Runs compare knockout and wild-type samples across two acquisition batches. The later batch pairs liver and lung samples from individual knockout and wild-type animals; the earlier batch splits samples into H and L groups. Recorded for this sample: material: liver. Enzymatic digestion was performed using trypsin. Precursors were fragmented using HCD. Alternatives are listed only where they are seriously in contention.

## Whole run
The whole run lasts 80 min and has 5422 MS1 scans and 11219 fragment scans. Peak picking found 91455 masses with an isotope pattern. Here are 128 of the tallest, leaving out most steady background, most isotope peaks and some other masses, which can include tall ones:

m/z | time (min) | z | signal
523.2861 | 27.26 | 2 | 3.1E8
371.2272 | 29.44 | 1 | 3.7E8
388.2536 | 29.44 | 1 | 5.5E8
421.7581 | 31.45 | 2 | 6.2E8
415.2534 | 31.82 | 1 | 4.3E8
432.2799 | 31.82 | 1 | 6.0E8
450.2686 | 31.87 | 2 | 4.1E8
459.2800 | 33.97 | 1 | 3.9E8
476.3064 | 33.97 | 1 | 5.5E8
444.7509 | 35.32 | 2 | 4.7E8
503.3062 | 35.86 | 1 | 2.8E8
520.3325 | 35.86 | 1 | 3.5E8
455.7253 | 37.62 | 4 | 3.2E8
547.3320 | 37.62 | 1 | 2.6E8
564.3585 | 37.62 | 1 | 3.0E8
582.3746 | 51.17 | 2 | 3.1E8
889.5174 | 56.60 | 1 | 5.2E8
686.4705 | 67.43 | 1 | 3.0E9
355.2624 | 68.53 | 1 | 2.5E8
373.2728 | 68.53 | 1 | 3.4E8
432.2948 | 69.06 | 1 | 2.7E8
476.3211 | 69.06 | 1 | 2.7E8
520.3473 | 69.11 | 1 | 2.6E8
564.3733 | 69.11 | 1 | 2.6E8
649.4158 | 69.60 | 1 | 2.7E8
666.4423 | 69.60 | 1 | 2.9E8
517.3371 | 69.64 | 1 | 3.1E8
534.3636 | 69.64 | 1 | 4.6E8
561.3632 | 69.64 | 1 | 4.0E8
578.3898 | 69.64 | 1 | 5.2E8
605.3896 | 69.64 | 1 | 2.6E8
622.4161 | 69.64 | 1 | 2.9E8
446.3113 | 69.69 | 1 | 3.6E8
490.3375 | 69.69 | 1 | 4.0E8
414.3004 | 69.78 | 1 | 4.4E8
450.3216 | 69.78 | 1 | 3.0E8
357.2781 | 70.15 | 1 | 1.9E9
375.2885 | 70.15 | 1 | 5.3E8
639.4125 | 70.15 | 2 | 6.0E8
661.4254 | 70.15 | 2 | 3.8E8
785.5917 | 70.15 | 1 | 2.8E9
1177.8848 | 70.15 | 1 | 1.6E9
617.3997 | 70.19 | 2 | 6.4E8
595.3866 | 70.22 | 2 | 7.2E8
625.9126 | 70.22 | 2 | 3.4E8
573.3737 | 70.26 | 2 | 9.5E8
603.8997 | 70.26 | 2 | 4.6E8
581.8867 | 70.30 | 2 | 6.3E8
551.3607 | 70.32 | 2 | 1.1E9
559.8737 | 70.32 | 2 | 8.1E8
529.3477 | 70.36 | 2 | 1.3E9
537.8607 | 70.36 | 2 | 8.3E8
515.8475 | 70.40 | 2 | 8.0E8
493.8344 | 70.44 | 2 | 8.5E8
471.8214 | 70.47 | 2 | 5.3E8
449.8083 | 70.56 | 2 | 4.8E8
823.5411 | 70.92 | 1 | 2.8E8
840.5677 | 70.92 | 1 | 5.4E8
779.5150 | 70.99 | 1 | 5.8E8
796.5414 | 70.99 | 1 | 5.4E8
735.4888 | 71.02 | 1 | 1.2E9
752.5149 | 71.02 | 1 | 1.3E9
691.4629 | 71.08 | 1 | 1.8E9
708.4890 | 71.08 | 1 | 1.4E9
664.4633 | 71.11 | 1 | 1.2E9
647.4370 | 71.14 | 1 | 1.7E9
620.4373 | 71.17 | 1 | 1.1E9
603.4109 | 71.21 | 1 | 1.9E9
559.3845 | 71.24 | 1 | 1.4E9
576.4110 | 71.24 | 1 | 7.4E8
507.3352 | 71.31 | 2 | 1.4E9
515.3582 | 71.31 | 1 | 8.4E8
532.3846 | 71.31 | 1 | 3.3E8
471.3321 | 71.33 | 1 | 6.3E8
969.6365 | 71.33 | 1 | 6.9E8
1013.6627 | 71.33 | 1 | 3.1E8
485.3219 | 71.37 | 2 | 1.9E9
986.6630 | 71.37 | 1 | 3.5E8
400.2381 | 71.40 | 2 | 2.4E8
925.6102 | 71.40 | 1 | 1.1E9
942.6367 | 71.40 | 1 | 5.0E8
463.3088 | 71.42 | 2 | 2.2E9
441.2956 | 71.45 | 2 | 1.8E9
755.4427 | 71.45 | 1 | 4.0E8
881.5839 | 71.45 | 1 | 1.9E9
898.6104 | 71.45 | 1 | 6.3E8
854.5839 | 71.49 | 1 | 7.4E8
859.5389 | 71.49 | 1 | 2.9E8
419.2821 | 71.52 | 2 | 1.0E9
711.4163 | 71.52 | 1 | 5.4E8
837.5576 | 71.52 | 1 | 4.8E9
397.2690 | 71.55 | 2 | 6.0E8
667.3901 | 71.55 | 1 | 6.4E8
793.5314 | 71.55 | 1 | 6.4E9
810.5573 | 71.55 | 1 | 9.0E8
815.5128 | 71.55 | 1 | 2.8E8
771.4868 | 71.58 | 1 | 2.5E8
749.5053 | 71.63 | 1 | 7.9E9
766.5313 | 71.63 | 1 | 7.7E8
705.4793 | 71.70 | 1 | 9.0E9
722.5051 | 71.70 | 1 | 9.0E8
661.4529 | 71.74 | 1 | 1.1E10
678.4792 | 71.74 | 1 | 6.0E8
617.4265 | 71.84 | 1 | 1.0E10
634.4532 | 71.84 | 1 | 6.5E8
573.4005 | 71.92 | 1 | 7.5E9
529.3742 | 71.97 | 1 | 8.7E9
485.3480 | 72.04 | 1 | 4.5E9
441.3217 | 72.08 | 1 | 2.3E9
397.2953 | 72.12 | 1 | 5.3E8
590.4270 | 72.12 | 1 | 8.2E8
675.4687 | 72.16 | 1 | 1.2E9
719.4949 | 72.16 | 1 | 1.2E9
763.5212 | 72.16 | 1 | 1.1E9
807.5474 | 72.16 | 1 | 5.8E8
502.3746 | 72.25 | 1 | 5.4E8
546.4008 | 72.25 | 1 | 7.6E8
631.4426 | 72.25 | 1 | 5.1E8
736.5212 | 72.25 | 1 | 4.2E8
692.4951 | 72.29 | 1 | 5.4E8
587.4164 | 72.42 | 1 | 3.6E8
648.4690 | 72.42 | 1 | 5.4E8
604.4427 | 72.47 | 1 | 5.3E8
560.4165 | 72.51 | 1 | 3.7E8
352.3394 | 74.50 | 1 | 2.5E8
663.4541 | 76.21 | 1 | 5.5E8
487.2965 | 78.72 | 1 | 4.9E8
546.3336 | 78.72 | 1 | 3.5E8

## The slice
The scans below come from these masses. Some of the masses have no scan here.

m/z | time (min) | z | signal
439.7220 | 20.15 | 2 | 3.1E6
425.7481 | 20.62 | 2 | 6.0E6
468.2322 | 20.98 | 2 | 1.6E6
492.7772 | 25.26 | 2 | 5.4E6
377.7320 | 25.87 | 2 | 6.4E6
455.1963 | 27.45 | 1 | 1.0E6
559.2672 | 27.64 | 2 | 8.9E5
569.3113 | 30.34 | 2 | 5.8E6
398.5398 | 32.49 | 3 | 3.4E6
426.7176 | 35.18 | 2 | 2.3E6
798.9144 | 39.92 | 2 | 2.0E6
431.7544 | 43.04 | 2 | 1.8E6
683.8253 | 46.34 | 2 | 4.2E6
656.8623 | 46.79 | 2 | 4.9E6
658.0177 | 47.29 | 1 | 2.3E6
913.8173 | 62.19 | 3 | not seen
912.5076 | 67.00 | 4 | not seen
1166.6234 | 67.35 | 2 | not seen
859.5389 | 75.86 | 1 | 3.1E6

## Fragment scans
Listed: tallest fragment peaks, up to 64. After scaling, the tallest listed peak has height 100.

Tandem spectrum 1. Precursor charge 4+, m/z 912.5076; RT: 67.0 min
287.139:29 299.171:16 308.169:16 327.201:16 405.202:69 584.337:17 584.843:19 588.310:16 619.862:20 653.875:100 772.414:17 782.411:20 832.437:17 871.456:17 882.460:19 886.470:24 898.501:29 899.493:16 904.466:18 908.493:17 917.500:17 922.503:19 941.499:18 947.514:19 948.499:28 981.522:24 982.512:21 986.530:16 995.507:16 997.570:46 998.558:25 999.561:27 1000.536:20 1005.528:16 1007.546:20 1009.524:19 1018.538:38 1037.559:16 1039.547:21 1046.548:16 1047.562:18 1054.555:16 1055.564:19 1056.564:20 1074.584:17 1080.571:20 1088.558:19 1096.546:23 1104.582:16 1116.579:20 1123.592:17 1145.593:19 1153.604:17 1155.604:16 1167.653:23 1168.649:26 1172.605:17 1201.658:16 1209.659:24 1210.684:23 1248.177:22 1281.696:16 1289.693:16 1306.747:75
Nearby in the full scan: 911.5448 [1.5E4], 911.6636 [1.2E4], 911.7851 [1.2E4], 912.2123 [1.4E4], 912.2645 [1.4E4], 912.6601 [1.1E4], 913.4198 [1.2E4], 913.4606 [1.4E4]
Assignments: 588.310 = y_5, 886.470 = y_8 +NAL, 999.561 = y_9 +L, 1306.747 = y_12 +PPI, 653.875 = y_12^2, 308.169 = b_7^2, 898.501 = b_10 +IVA, 997.570 = b_11 +V, 584.337 = b_13^2 +IG, 619.862 = b_14^2 +A, 982.512 = y_9-NH3, 1039.547 = y_19-NH3^2, 299.171 = LNA internal, 327.201 = GAVV internal, 584.843 = b_13^2 isotope
Best hit: AGATTGRIVAVIGAVVDVQFDEGLPPILNALEVQGR with an M+1 precursor [50%]; AGTATGRIVAVIGAVVDVQFDEGLPPILNALEVQGR with an M+1 precursor [35%]
The fragments do not clearly separate these candidates.

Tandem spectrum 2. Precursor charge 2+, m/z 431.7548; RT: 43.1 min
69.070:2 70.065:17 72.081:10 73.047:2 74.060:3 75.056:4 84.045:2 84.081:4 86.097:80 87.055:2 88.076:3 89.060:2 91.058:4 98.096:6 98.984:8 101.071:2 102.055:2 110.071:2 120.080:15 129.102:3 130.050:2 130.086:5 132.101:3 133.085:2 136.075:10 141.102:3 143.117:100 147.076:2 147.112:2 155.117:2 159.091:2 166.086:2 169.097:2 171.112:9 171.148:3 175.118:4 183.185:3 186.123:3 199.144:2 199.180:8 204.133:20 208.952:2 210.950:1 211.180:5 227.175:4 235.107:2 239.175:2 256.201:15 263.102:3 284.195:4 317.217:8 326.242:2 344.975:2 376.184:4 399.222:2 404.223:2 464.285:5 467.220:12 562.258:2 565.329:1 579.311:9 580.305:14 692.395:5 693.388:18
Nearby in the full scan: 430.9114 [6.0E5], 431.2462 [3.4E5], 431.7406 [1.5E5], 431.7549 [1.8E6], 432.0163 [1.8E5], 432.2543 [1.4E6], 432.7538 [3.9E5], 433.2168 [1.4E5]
Assignments: 147.112 = y_1 +K, 464.285 = y_4 +GFL, 579.311 = y_5 +D, 692.395 = y_6 +L, 171.112 = b_1 +(cam)-L, 284.195 = b_2 +L, 399.222 = b_3 +D, 129.102 = y_1-H2O, 130.086 = y_1-NH3, 143.117 = a_1, 256.201 = a_2, 84.081 = immonium K-NH3, 86.097 = immonium L/I, 120.080 = immonium F
Best hit: (cam)-LLDGFLK [30%]; another sequence or form [70%]

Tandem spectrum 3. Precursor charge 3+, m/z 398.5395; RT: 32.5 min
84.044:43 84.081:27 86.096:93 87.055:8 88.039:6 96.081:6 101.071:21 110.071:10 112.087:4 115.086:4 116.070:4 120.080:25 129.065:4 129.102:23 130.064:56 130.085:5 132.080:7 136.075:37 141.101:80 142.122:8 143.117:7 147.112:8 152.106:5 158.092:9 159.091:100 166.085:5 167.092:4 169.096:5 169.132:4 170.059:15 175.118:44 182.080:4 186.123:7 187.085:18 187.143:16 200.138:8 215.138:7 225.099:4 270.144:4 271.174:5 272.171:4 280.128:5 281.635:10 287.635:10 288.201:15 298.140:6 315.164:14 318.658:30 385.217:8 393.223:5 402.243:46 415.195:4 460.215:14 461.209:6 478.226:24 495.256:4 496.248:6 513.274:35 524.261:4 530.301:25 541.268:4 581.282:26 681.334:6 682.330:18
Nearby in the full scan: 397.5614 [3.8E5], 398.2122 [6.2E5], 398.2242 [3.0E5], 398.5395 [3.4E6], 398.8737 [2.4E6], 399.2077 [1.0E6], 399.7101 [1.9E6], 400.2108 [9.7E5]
Assignments: 175.118 = y_1 +R, 288.201 = y_2 +L, 402.243 = y_3 +N, 530.301 = y_4 +Q, 186.123 = b_1 +(cam)-K, 315.164 = b_2 +E, 478.226 = b_3 +Y, 158.092 = y_1-NH3, 271.174 = y_2-NH3, 385.217 = y_3-NH3, 513.274 = y_4-NH3, 298.140 = b_2-NH3, 460.215 = b_3-H2O, 84.044 = immonium E-H2O, 84.081 = immonium K-NH3, 86.096 = immonium L/I, 87.055 = immonium N, 101.071 = immonium Q, 112.087 = immonium R-NH3, 136.075 = immonium Y, 159.091 = immonium W
Best hit: (cam)-KEYWQNLR [75%]; another sequence or form [25%]

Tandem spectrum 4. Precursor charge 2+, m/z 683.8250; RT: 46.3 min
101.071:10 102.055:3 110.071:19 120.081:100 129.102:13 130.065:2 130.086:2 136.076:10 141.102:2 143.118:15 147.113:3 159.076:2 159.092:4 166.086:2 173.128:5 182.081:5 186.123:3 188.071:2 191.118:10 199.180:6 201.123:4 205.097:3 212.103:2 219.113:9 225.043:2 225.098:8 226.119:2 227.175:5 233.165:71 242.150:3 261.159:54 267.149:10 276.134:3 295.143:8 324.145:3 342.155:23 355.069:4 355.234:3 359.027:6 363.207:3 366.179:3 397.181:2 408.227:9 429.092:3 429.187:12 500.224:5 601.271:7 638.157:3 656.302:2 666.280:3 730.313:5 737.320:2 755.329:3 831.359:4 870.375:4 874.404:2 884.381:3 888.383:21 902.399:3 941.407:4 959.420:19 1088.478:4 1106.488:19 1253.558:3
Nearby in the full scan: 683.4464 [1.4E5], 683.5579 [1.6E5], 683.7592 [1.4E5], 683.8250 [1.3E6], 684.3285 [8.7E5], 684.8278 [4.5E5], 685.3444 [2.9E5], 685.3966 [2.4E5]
Assignments: 205.097 = y_1 +W, 342.155 = y_2 +H, 429.187 = y_3 +S, 500.224 = y_4 +A, 601.271 = y_5 +T, 730.313 = y_6 +E, 831.359 = y_7 +T, 888.383 = y_8 +G, 959.420 = y_9 +A, 1106.488 = y_10 +F, 1253.558 = y_11 +F, 261.159 = b_2 +IF, 408.227 = b_3 +F, 324.145 = y_2-H2O, 870.375 = y_8-H2O, 941.407 = y_9-H2O, 1088.478 = y_10-H2O, 233.165 = a_2, 159.076 = GT internal, 191.118 = FA-CO internal, 219.113 = FA internal, 225.098 = SH internal, 267.149 = FF-CO internal, 276.134 = FAG internal, 295.143 = FF internal, 366.179 = FFA internal, 397.181 = TASH internal, 102.055 = immonium E, 110.071 = immonium H, 120.081 = immonium F, 159.092 = immonium W
Best hit: IFFAGTETASHW [99%]

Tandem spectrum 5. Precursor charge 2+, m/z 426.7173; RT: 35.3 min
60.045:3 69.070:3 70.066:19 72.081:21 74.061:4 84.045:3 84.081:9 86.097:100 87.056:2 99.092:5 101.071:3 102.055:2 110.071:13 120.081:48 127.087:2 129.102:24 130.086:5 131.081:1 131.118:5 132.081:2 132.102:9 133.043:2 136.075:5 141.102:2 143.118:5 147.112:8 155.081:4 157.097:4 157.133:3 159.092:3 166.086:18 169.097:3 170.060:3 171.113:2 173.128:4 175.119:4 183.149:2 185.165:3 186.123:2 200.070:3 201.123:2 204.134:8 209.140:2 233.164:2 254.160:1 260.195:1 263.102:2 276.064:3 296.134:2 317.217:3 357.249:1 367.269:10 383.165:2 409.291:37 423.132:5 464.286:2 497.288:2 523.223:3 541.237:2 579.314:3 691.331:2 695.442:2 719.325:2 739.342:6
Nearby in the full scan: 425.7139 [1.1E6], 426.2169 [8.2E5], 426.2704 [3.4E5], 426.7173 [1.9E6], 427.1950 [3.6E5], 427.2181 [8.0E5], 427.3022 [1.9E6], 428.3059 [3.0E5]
Assignments: 147.112 = y_1 +K, 204.134 = y_2 +G, 317.217 = y_3 +L, 464.286 = y_4 +F, 579.314 = y_5 +D, 739.342 = y_6 +C(cam), 129.102 = y_1-H2O, 130.086 = y_1-NH3, 186.123 = y_2-H2O, 423.132 = C(cam)DF internal, 84.081 = immonium K-NH3, 86.097 = immonium L/I, 120.081 = immonium F, 133.043 = immonium C(cam)
Best hit: IC(cam)DFLGK [99%]

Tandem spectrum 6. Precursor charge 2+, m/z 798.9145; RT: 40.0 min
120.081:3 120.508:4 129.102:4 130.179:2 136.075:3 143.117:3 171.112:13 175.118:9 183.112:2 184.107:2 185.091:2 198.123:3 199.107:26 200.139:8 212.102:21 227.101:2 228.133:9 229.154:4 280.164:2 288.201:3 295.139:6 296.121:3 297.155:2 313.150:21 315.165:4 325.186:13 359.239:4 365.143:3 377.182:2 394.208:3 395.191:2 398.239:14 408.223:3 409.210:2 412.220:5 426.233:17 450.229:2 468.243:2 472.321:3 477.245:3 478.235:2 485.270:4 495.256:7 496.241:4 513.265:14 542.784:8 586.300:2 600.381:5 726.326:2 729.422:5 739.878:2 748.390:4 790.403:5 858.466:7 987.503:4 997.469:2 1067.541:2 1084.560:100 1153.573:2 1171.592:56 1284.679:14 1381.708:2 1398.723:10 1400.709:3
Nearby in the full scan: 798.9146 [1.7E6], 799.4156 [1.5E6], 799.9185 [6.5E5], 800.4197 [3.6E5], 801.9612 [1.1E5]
Assignments: 175.118 = y_1 +R, 288.201 = y_2 +L, 359.239 = y_3 +A, 472.321 = y_4 +L, 600.381 = y_5 +Q, 729.422 = y_6 +E, 858.466 = y_7 +E, 987.503 = y_8 +E, 1084.560 = y_9 +P, 542.784 = y_9^2, 1171.592 = y_10 +S, 586.300 = y_10^2, 1284.679 = y_11 +L, 1398.723 = y_12 +N, 748.390 = y_13^2 +P, 199.107 = b_2 +TP, 313.150 = b_3 +N, 426.233 = b_4 +L, 513.265 = b_5 +S, 1067.541 = y_9-NH3, 1153.573 = y_10-H2O, 739.878 = y_13-NH3^2, 295.139 = b_3-H2O, 296.121 = b_3-NH3, 408.223 = b_4-H2O, 409.210 = b_4-NH3, 495.256 = b_5-H2O, 496.241 = b_5-NH3, 171.112 = a_2, 398.239 = a_4, 485.270 = a_5, 790.403 = precursor-NH3^2, 184.107 = PN-CO internal, 185.091 = SP internal, 200.139 = NL-CO internal, 212.102 = PN internal, 227.101 = PE internal, 228.133 = NL internal, 297.155 = NLS-H2O internal, 315.165 = NLS internal, 325.186 = PNL internal, 412.220 = PNLS internal, 726.326 = PEEEQL internal
Best hit: TPNLSPEEEQLALR [99%]

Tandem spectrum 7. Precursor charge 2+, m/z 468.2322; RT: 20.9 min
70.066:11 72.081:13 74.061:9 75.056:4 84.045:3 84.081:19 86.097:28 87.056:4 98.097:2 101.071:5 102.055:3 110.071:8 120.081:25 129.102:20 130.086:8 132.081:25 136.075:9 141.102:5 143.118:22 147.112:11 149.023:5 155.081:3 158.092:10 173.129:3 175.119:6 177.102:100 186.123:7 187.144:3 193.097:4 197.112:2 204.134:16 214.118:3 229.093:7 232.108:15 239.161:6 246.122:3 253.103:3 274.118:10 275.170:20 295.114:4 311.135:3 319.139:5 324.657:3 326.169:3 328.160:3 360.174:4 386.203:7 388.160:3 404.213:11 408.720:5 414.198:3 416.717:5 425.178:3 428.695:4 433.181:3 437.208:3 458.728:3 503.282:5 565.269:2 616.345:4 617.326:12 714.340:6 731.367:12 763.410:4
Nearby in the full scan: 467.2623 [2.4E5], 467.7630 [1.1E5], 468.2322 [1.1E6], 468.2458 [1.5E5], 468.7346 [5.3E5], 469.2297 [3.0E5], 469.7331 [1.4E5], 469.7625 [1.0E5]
Assignments: 147.112 = y_1 +K, 204.134 = y_2 +G, 275.170 = y_3 +A, 404.213 = y_4 +E, 503.282 = y_5 +V, 617.326 = y_6 +N, 731.367 = y_7 +N, 319.139 = b_2 +(cam)-FN, 433.181 = b_3 +N, 129.102 = y_1-H2O, 130.086 = y_1-NH3, 186.123 = y_2-H2O, 386.203 = y_4-H2O, 714.340 = y_7-NH3, 177.102 = a_1, 214.118 = NV internal, 229.093 = NN internal, 328.160 = NNV internal, 414.198 = NVEA internal, 72.081 = immonium V, 84.045 = immonium E-H2O, 84.081 = immonium K-NH3, 87.056 = immonium N, 102.055 = immonium E, 120.081 = immonium F
Best hit: (cam)-FNNVEAGK [90%]

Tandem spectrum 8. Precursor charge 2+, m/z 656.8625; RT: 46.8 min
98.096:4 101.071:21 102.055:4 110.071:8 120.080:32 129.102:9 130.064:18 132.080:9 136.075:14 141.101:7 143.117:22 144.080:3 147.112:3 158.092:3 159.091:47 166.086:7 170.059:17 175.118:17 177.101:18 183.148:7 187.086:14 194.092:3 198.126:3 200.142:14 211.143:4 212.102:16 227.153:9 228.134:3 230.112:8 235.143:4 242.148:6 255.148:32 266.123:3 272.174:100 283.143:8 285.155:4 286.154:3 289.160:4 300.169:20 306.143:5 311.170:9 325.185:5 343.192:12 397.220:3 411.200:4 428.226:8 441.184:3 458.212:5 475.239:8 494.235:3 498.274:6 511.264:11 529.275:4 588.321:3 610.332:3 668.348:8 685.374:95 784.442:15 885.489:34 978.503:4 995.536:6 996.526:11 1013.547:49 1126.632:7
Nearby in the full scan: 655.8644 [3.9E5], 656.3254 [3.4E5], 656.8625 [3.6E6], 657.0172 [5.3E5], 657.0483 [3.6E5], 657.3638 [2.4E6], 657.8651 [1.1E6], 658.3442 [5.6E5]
Assignments: 175.118 = y_1 +R, 289.160 = y_2 +N, 475.239 = y_3 +W, 588.321 = y_4 +I, 685.374 = y_5 +P, 343.192 = y_5^2, 784.442 = y_6 +V, 885.489 = y_7 +T, 1013.547 = y_8 +Q, 1126.632 = y_9 +I, 300.169 = b_2 +WI, 428.226 = b_3 +Q, 529.275 = b_4 +T, 158.092 = y_1-NH3, 458.212 = y_3-NH3, 668.348 = y_5-NH3, 995.536 = y_8-H2O, 996.526 = y_8-NH3, 498.274 = y_8-H2O^2, 411.200 = b_3-NH3, 511.264 = b_4-H2O, 610.332 = b_5-H2O, 272.174 = a_2, 183.148 = PI-CO internal, 211.143 = PI internal, 212.102 = QT-H2O internal, 230.112 = QT internal, 242.148 = IQ internal, 397.220 = PIW internal, 101.071 = immonium Q, 159.091 = immonium W
Best hit: WIQTVPIWNR [99%]

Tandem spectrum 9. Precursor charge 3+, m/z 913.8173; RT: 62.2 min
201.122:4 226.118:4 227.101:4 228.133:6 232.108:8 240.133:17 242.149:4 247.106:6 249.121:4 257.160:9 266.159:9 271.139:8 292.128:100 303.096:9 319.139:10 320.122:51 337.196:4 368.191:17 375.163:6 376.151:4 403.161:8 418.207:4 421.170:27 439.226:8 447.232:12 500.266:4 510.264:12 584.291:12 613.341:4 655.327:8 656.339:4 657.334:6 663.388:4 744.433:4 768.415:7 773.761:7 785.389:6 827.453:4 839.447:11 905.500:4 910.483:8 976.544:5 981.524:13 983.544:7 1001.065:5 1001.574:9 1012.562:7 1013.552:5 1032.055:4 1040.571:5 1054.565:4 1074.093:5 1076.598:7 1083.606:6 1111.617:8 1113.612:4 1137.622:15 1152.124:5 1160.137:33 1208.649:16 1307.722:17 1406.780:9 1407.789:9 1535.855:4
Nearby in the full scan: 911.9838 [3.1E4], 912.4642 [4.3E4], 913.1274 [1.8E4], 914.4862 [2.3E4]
Assignments: 319.139 = y_2 +YH, 447.232 = y_3 +K, 584.291 = y_4 +H, 655.327 = y_5 +A, 768.415 = y_6 +L, 839.447 = y_7 +A, 910.483 = y_8 +A, 981.524 = y_9 +A, 1137.622 = y_11 +GV, 1208.649 = y_12 +A, 1307.722 = y_13 +V, 1406.780 = y_14 +V, 905.500 = y_17^2 +FQK, 976.544 = y_19^2 +AA, 1040.571 = y_20^2 +Q, 1111.617 = y_22^2 +AA, 1160.137 = y_23^2 +P, 773.761 = y_23^3, 320.122 = b_2 +(cam)-DF, 421.170 = b_3 +T, 1032.055 = y_20-NH3^2, 403.161 = b_3-H2O, 292.128 = a_2, 228.133 = VAG internal, 240.133 = PAA internal, 242.149 = VAA internal, 249.121 = FT internal, 257.160 = QK internal, 266.159 = HK internal, 271.139 = AAQ internal, 337.196 = AHK internal, 368.191 = PAAQ internal, 418.207 = QAAF internal, 439.226 = PAAQA internal, 510.264 = PAAQAA internal, 1407.789 = y_14 isotope
Best hit: (cam)-DFTPAAQAAFQKVVAGVAAALAHKYH [70%]; another sequence or form [30%]

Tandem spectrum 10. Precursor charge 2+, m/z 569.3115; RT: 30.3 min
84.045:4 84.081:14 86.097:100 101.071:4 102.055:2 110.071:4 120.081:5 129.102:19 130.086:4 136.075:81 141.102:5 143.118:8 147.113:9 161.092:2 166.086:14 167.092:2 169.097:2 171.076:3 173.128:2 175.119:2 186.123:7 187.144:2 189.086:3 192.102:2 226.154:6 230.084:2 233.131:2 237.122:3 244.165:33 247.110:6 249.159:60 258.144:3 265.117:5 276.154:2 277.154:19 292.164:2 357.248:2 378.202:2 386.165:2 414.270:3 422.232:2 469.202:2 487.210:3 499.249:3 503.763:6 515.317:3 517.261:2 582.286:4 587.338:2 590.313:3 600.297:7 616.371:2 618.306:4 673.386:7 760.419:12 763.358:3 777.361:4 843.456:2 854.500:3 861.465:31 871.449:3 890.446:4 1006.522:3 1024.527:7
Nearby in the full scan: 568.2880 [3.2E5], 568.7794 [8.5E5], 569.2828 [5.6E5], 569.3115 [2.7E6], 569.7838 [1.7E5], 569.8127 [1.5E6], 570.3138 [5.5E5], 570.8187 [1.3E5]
Assignments: 147.113 = y_1 +K, 244.165 = y_2 +P, 357.248 = y_3 +L, 414.270 = y_4 +G, 515.317 = y_5 +T, 616.371 = y_6 +T, 673.386 = y_7 +G, 760.419 = y_8 +S, 861.465 = y_9 +T, 1024.527 = y_10 +Y, 277.154 = b_2 +IY, 378.202 = b_3 +T, 129.102 = y_1-H2O, 130.086 = y_1-NH3, 226.154 = y_2-H2O, 843.456 = y_9-H2O, 422.232 = y_9-H2O^2, 1006.522 = y_10-H2O, 503.763 = y_10-H2O^2, 763.358 = b_8-H2O, 249.159 = a_2, 161.092 = TS-CO internal, 171.076 = TS-H2O internal, 189.086 = TS internal, 237.122 = YT-CO internal, 265.117 = YT internal, 84.081 = immonium K-NH3, 86.097 = immonium L/I, 136.075 = immonium Y
Best hit: IYTSGTTGLPK [99%]

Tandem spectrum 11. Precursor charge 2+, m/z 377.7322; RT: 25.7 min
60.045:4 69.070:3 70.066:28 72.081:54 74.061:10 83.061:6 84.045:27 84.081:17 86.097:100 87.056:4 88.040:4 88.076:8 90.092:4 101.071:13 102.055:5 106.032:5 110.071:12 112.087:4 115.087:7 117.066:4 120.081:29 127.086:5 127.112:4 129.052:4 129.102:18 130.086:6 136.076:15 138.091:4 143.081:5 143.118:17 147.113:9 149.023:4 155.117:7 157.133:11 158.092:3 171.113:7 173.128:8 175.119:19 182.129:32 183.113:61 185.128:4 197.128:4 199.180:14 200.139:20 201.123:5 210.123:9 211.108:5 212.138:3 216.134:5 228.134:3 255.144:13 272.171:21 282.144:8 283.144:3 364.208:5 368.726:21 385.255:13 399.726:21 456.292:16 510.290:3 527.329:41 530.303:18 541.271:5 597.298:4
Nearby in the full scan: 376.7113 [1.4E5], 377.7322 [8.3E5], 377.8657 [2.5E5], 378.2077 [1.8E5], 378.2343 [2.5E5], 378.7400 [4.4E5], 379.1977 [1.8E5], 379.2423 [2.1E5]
Assignments: 175.119 = y_1 +R, 272.171 = y_2 +P, 385.255 = y_3 +L, 456.292 = y_4 +A, 527.329 = y_5 +A, 228.134 = b_2 +QV, 158.092 = y_1-NH3, 255.144 = y_2-NH3, 210.123 = b_2-H2O, 211.108 = b_2-NH3, 282.144 = b_3-NH3, 101.071 = a_1, 200.139 = a_2, 368.726 = precursor-H2O^2, 115.087 = AA-CO internal, 143.081 = AA internal, 143.118 = VA-CO internal, 157.133 = AL-CO internal, 171.113 = VA internal, 185.128 = AL internal, 70.066 = immonium P, 72.081 = immonium V, 84.045 = immonium Q-NH3, 86.097 = immonium L/I, 112.087 = immonium R-NH3
Best hit: QVAALPR [98%]

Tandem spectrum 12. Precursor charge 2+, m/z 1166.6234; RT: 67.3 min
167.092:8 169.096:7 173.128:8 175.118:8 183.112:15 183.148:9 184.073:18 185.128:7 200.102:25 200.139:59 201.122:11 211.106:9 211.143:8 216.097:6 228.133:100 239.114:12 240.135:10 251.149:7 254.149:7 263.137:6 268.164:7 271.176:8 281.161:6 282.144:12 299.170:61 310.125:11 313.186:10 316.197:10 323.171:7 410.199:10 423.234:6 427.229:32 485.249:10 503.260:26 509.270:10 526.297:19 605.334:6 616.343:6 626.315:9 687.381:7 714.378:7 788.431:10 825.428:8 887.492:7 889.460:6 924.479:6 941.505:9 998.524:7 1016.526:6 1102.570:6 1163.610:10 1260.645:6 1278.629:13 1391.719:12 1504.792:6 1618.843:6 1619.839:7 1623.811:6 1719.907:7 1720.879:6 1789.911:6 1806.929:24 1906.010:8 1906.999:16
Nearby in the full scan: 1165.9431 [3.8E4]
Assignments: 503.260 = y_4, 616.343 = y_5 +L, 687.381 = y_6 +A, 788.431 = y_7 +T, 887.492 = y_8 +V, 1016.526 = y_9 +E, 1163.610 = y_10 +F, 1278.629 = y_11 +D, 1391.719 = y_12 +L, 1504.792 = y_13 +L, 1618.843 = y_14 +N, 1719.907 = y_15 +T, 1806.929 = y_16 +S, 1906.010 = y_17 +V, 228.133 = b_2 +NL, 299.170 = b_3 +A, 427.229 = b_4 +Q, 526.297 = b_5 +V, 714.378 = b_7 +ST, 941.505 = b_9 +NL, 485.249 = y_4-H2O, 998.524 = y_9-H2O, 1789.911 = y_16-NH3, 211.106 = b_2-NH3, 281.161 = b_3-H2O, 282.144 = b_3-NH3, 410.199 = b_4-NH3, 509.270 = b_5-NH3, 924.479 = b_9-NH3, 200.139 = a_2, 271.176 = a_3, 173.128 = VT-CO internal, 183.112 = VT-H2O internal, 185.128 = LA internal, 200.102 = AQ internal, 201.122 = VT internal, 216.097 = TN internal, 239.114 = HT internal, 251.149 = LH internal, 313.186 = LAQ internal, 423.234 = TALH internal, 1619.839 = y_14 isotope, 1906.999 = y_17 isotope
Best hit: NLAQVSTNLLDFEVTALHTVF [90%]

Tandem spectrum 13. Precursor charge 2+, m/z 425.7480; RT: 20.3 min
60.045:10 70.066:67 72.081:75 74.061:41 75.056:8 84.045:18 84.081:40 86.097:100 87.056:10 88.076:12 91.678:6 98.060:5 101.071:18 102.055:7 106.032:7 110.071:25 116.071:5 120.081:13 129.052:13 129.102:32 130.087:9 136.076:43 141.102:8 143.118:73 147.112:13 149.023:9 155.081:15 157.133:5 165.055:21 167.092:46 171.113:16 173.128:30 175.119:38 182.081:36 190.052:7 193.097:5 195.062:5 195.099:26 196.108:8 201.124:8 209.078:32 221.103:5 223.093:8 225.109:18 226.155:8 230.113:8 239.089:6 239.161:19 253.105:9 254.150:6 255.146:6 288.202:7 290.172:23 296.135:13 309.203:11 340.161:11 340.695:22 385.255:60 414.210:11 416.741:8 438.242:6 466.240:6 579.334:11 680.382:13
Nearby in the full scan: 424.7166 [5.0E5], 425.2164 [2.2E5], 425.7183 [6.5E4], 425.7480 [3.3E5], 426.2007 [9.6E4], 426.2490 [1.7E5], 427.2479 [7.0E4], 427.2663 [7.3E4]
Assignments: 175.119 = y_1 +R, 288.202 = y_2 +I, 385.255 = y_3 +P, 579.334 = y_4 +H(cam), 290.172 = y_4^2, 680.382 = y_5 +T, 340.695 = y_5^2, 171.113 = b_2 +GL, 466.240 = b_4 +TH(cam), 254.150 = b_3-H2O, 143.118 = a_2, 438.242 = a_4, 416.741 = precursor-H2O^2, 70.066 = immonium P, 74.061 = immonium T, 86.097 = immonium L/I, 110.071 = immonium H
Best hit: GLTH(cam)PIR [90%]

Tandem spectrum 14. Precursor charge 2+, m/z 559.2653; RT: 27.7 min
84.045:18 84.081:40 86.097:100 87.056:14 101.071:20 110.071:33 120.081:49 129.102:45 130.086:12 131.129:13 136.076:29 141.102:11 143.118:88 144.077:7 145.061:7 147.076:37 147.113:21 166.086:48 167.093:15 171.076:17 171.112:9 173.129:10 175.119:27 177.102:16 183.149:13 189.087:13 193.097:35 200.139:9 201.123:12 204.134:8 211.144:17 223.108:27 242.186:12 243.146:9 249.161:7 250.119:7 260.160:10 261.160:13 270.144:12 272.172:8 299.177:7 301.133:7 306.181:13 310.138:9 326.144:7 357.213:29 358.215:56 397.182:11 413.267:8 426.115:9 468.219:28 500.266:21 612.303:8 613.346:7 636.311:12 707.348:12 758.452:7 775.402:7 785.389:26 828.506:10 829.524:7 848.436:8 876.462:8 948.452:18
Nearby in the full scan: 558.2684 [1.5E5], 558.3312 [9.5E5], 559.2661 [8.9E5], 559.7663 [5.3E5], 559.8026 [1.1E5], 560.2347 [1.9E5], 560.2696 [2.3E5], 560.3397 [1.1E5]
Assignments: 166.086 = y_1 +F, 223.108 = y_2 +G, 310.138 = y_3 +S, 189.087 = b_2 +TS, 326.144 = b_3 +H, 397.182 = b_4 +A, 468.219 = b_5 +A, 636.311 = b_7 +PA, 707.348 = b_8 +A, 171.076 = b_2-H2O, 110.071 = immonium H, 120.081 = immonium F
Best hit: TSHAAPAATSGF [99%]

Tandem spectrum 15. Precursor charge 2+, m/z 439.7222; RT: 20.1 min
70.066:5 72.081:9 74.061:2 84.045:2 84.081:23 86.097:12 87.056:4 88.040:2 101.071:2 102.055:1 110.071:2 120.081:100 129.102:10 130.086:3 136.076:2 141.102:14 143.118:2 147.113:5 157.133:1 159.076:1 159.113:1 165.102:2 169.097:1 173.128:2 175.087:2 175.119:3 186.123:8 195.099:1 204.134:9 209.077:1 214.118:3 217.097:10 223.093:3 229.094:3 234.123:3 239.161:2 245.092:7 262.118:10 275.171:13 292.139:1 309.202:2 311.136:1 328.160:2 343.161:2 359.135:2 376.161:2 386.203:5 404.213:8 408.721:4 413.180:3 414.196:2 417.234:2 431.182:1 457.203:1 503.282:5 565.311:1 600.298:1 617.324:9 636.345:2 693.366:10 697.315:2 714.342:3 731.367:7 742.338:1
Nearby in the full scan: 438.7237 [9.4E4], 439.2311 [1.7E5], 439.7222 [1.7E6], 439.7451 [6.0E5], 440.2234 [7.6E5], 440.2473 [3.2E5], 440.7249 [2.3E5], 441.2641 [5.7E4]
Compared with scan 7, the neutral mass is about 57.02 Da lighter. Recurring here: scan 7's y_1, y_2, y_3, y_4, y_5, y_6 and y_7. Shifted by that mass: that scan's b_2 to 262.118, b_3 to 376.161.
Assignments: 147.113 = y_1 +K, 204.134 = y_2 +G, 275.171 = y_3 +A, 404.213 = y_4 +E, 503.282 = y_5 +V, 617.324 = y_6 +N, 731.367 = y_7 +N, 262.118 = b_2 +FN, 376.161 = b_3 +N, 129.102 = y_1-H2O, 130.086 = y_1-NH3, 186.123 = y_2-H2O, 386.203 = y_4-H2O, 600.298 = y_6-NH3, 714.342 = y_7-NH3, 245.092 = b_2-NH3, 359.135 = b_3-NH3, 234.123 = a_2, 214.118 = NV internal, 229.094 = NN internal, 328.160 = NNV internal, 343.161 = NVE internal, 414.196 = NVEA internal, 457.203 = NNVE internal, 72.081 = immonium V, 84.045 = immonium E-H2O, 84.081 = immonium K-NH3, 87.056 = immonium N, 102.055 = immonium E, 120.081 = immonium F
Best hit: FNNVEAGK [99%]

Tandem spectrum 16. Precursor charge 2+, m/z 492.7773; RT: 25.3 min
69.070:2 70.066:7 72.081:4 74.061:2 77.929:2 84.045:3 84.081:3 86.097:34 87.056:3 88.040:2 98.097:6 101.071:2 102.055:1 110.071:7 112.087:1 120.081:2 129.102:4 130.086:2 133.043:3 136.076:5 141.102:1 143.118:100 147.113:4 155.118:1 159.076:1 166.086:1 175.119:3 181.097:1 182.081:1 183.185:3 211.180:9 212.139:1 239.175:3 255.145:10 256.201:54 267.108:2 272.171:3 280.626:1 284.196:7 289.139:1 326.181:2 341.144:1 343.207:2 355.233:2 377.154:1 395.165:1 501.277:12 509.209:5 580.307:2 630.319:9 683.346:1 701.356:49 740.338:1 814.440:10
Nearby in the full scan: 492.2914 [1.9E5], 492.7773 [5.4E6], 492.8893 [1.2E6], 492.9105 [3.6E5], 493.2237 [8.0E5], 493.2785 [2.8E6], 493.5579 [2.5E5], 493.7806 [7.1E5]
Assignments: 175.119 = y_1 +R, 272.171 = y_2 +P, 343.207 = y_3 +A, 501.277 = y_5 +GT, 630.319 = y_6 +E, 701.356 = y_7 +A, 814.440 = y_8 +I, 284.196 = b_2 +(cam)-LI, 355.233 = b_3 +A, 255.145 = y_2-NH3, 326.181 = y_3-NH3, 683.346 = y_7-H2O, 143.118 = a_1, 256.201 = a_2, 159.076 = GT internal, 70.066 = immonium P, 74.061 = immonium T, 84.045 = immonium E-H2O, 86.097 = immonium L/I, 102.055 = immonium E, 112.087 = immonium R-NH3
Best hit: (cam)-LIAEGTAPR [90%]

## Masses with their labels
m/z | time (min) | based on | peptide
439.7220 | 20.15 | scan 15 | FNNVEAGK
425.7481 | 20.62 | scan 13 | GLTH(cam)PIR
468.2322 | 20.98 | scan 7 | (cam)-FNNVEAGK
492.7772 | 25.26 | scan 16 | (cam)-LIAEGTAPR
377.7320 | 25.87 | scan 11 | QVAALPR
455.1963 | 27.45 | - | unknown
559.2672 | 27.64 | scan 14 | TSHAAPAATSGF
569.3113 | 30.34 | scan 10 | IYTSGTTGLPK
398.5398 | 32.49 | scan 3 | (cam)-KEYWQNLR (uncertain)
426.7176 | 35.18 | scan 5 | IC(cam)DFLGK
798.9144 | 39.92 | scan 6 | TPNLSPEEEQLALR
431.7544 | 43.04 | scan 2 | (cam)-LLDGFLK (only a guess)
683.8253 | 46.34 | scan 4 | IFFAGTETASHW
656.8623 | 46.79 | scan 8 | WIQTVPIWNR
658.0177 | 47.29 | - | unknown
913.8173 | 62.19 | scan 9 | (cam)-DFTPAAQAAFQKVVAGVAAALAHKYH (uncertain)
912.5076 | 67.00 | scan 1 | AGATTGRIVAVIGAVVDVQFDEGLPPILNALEVQGR with an M+1 precursor (uncertain)
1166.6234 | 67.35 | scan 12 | NLAQVSTNLLDFEVTALHTVF
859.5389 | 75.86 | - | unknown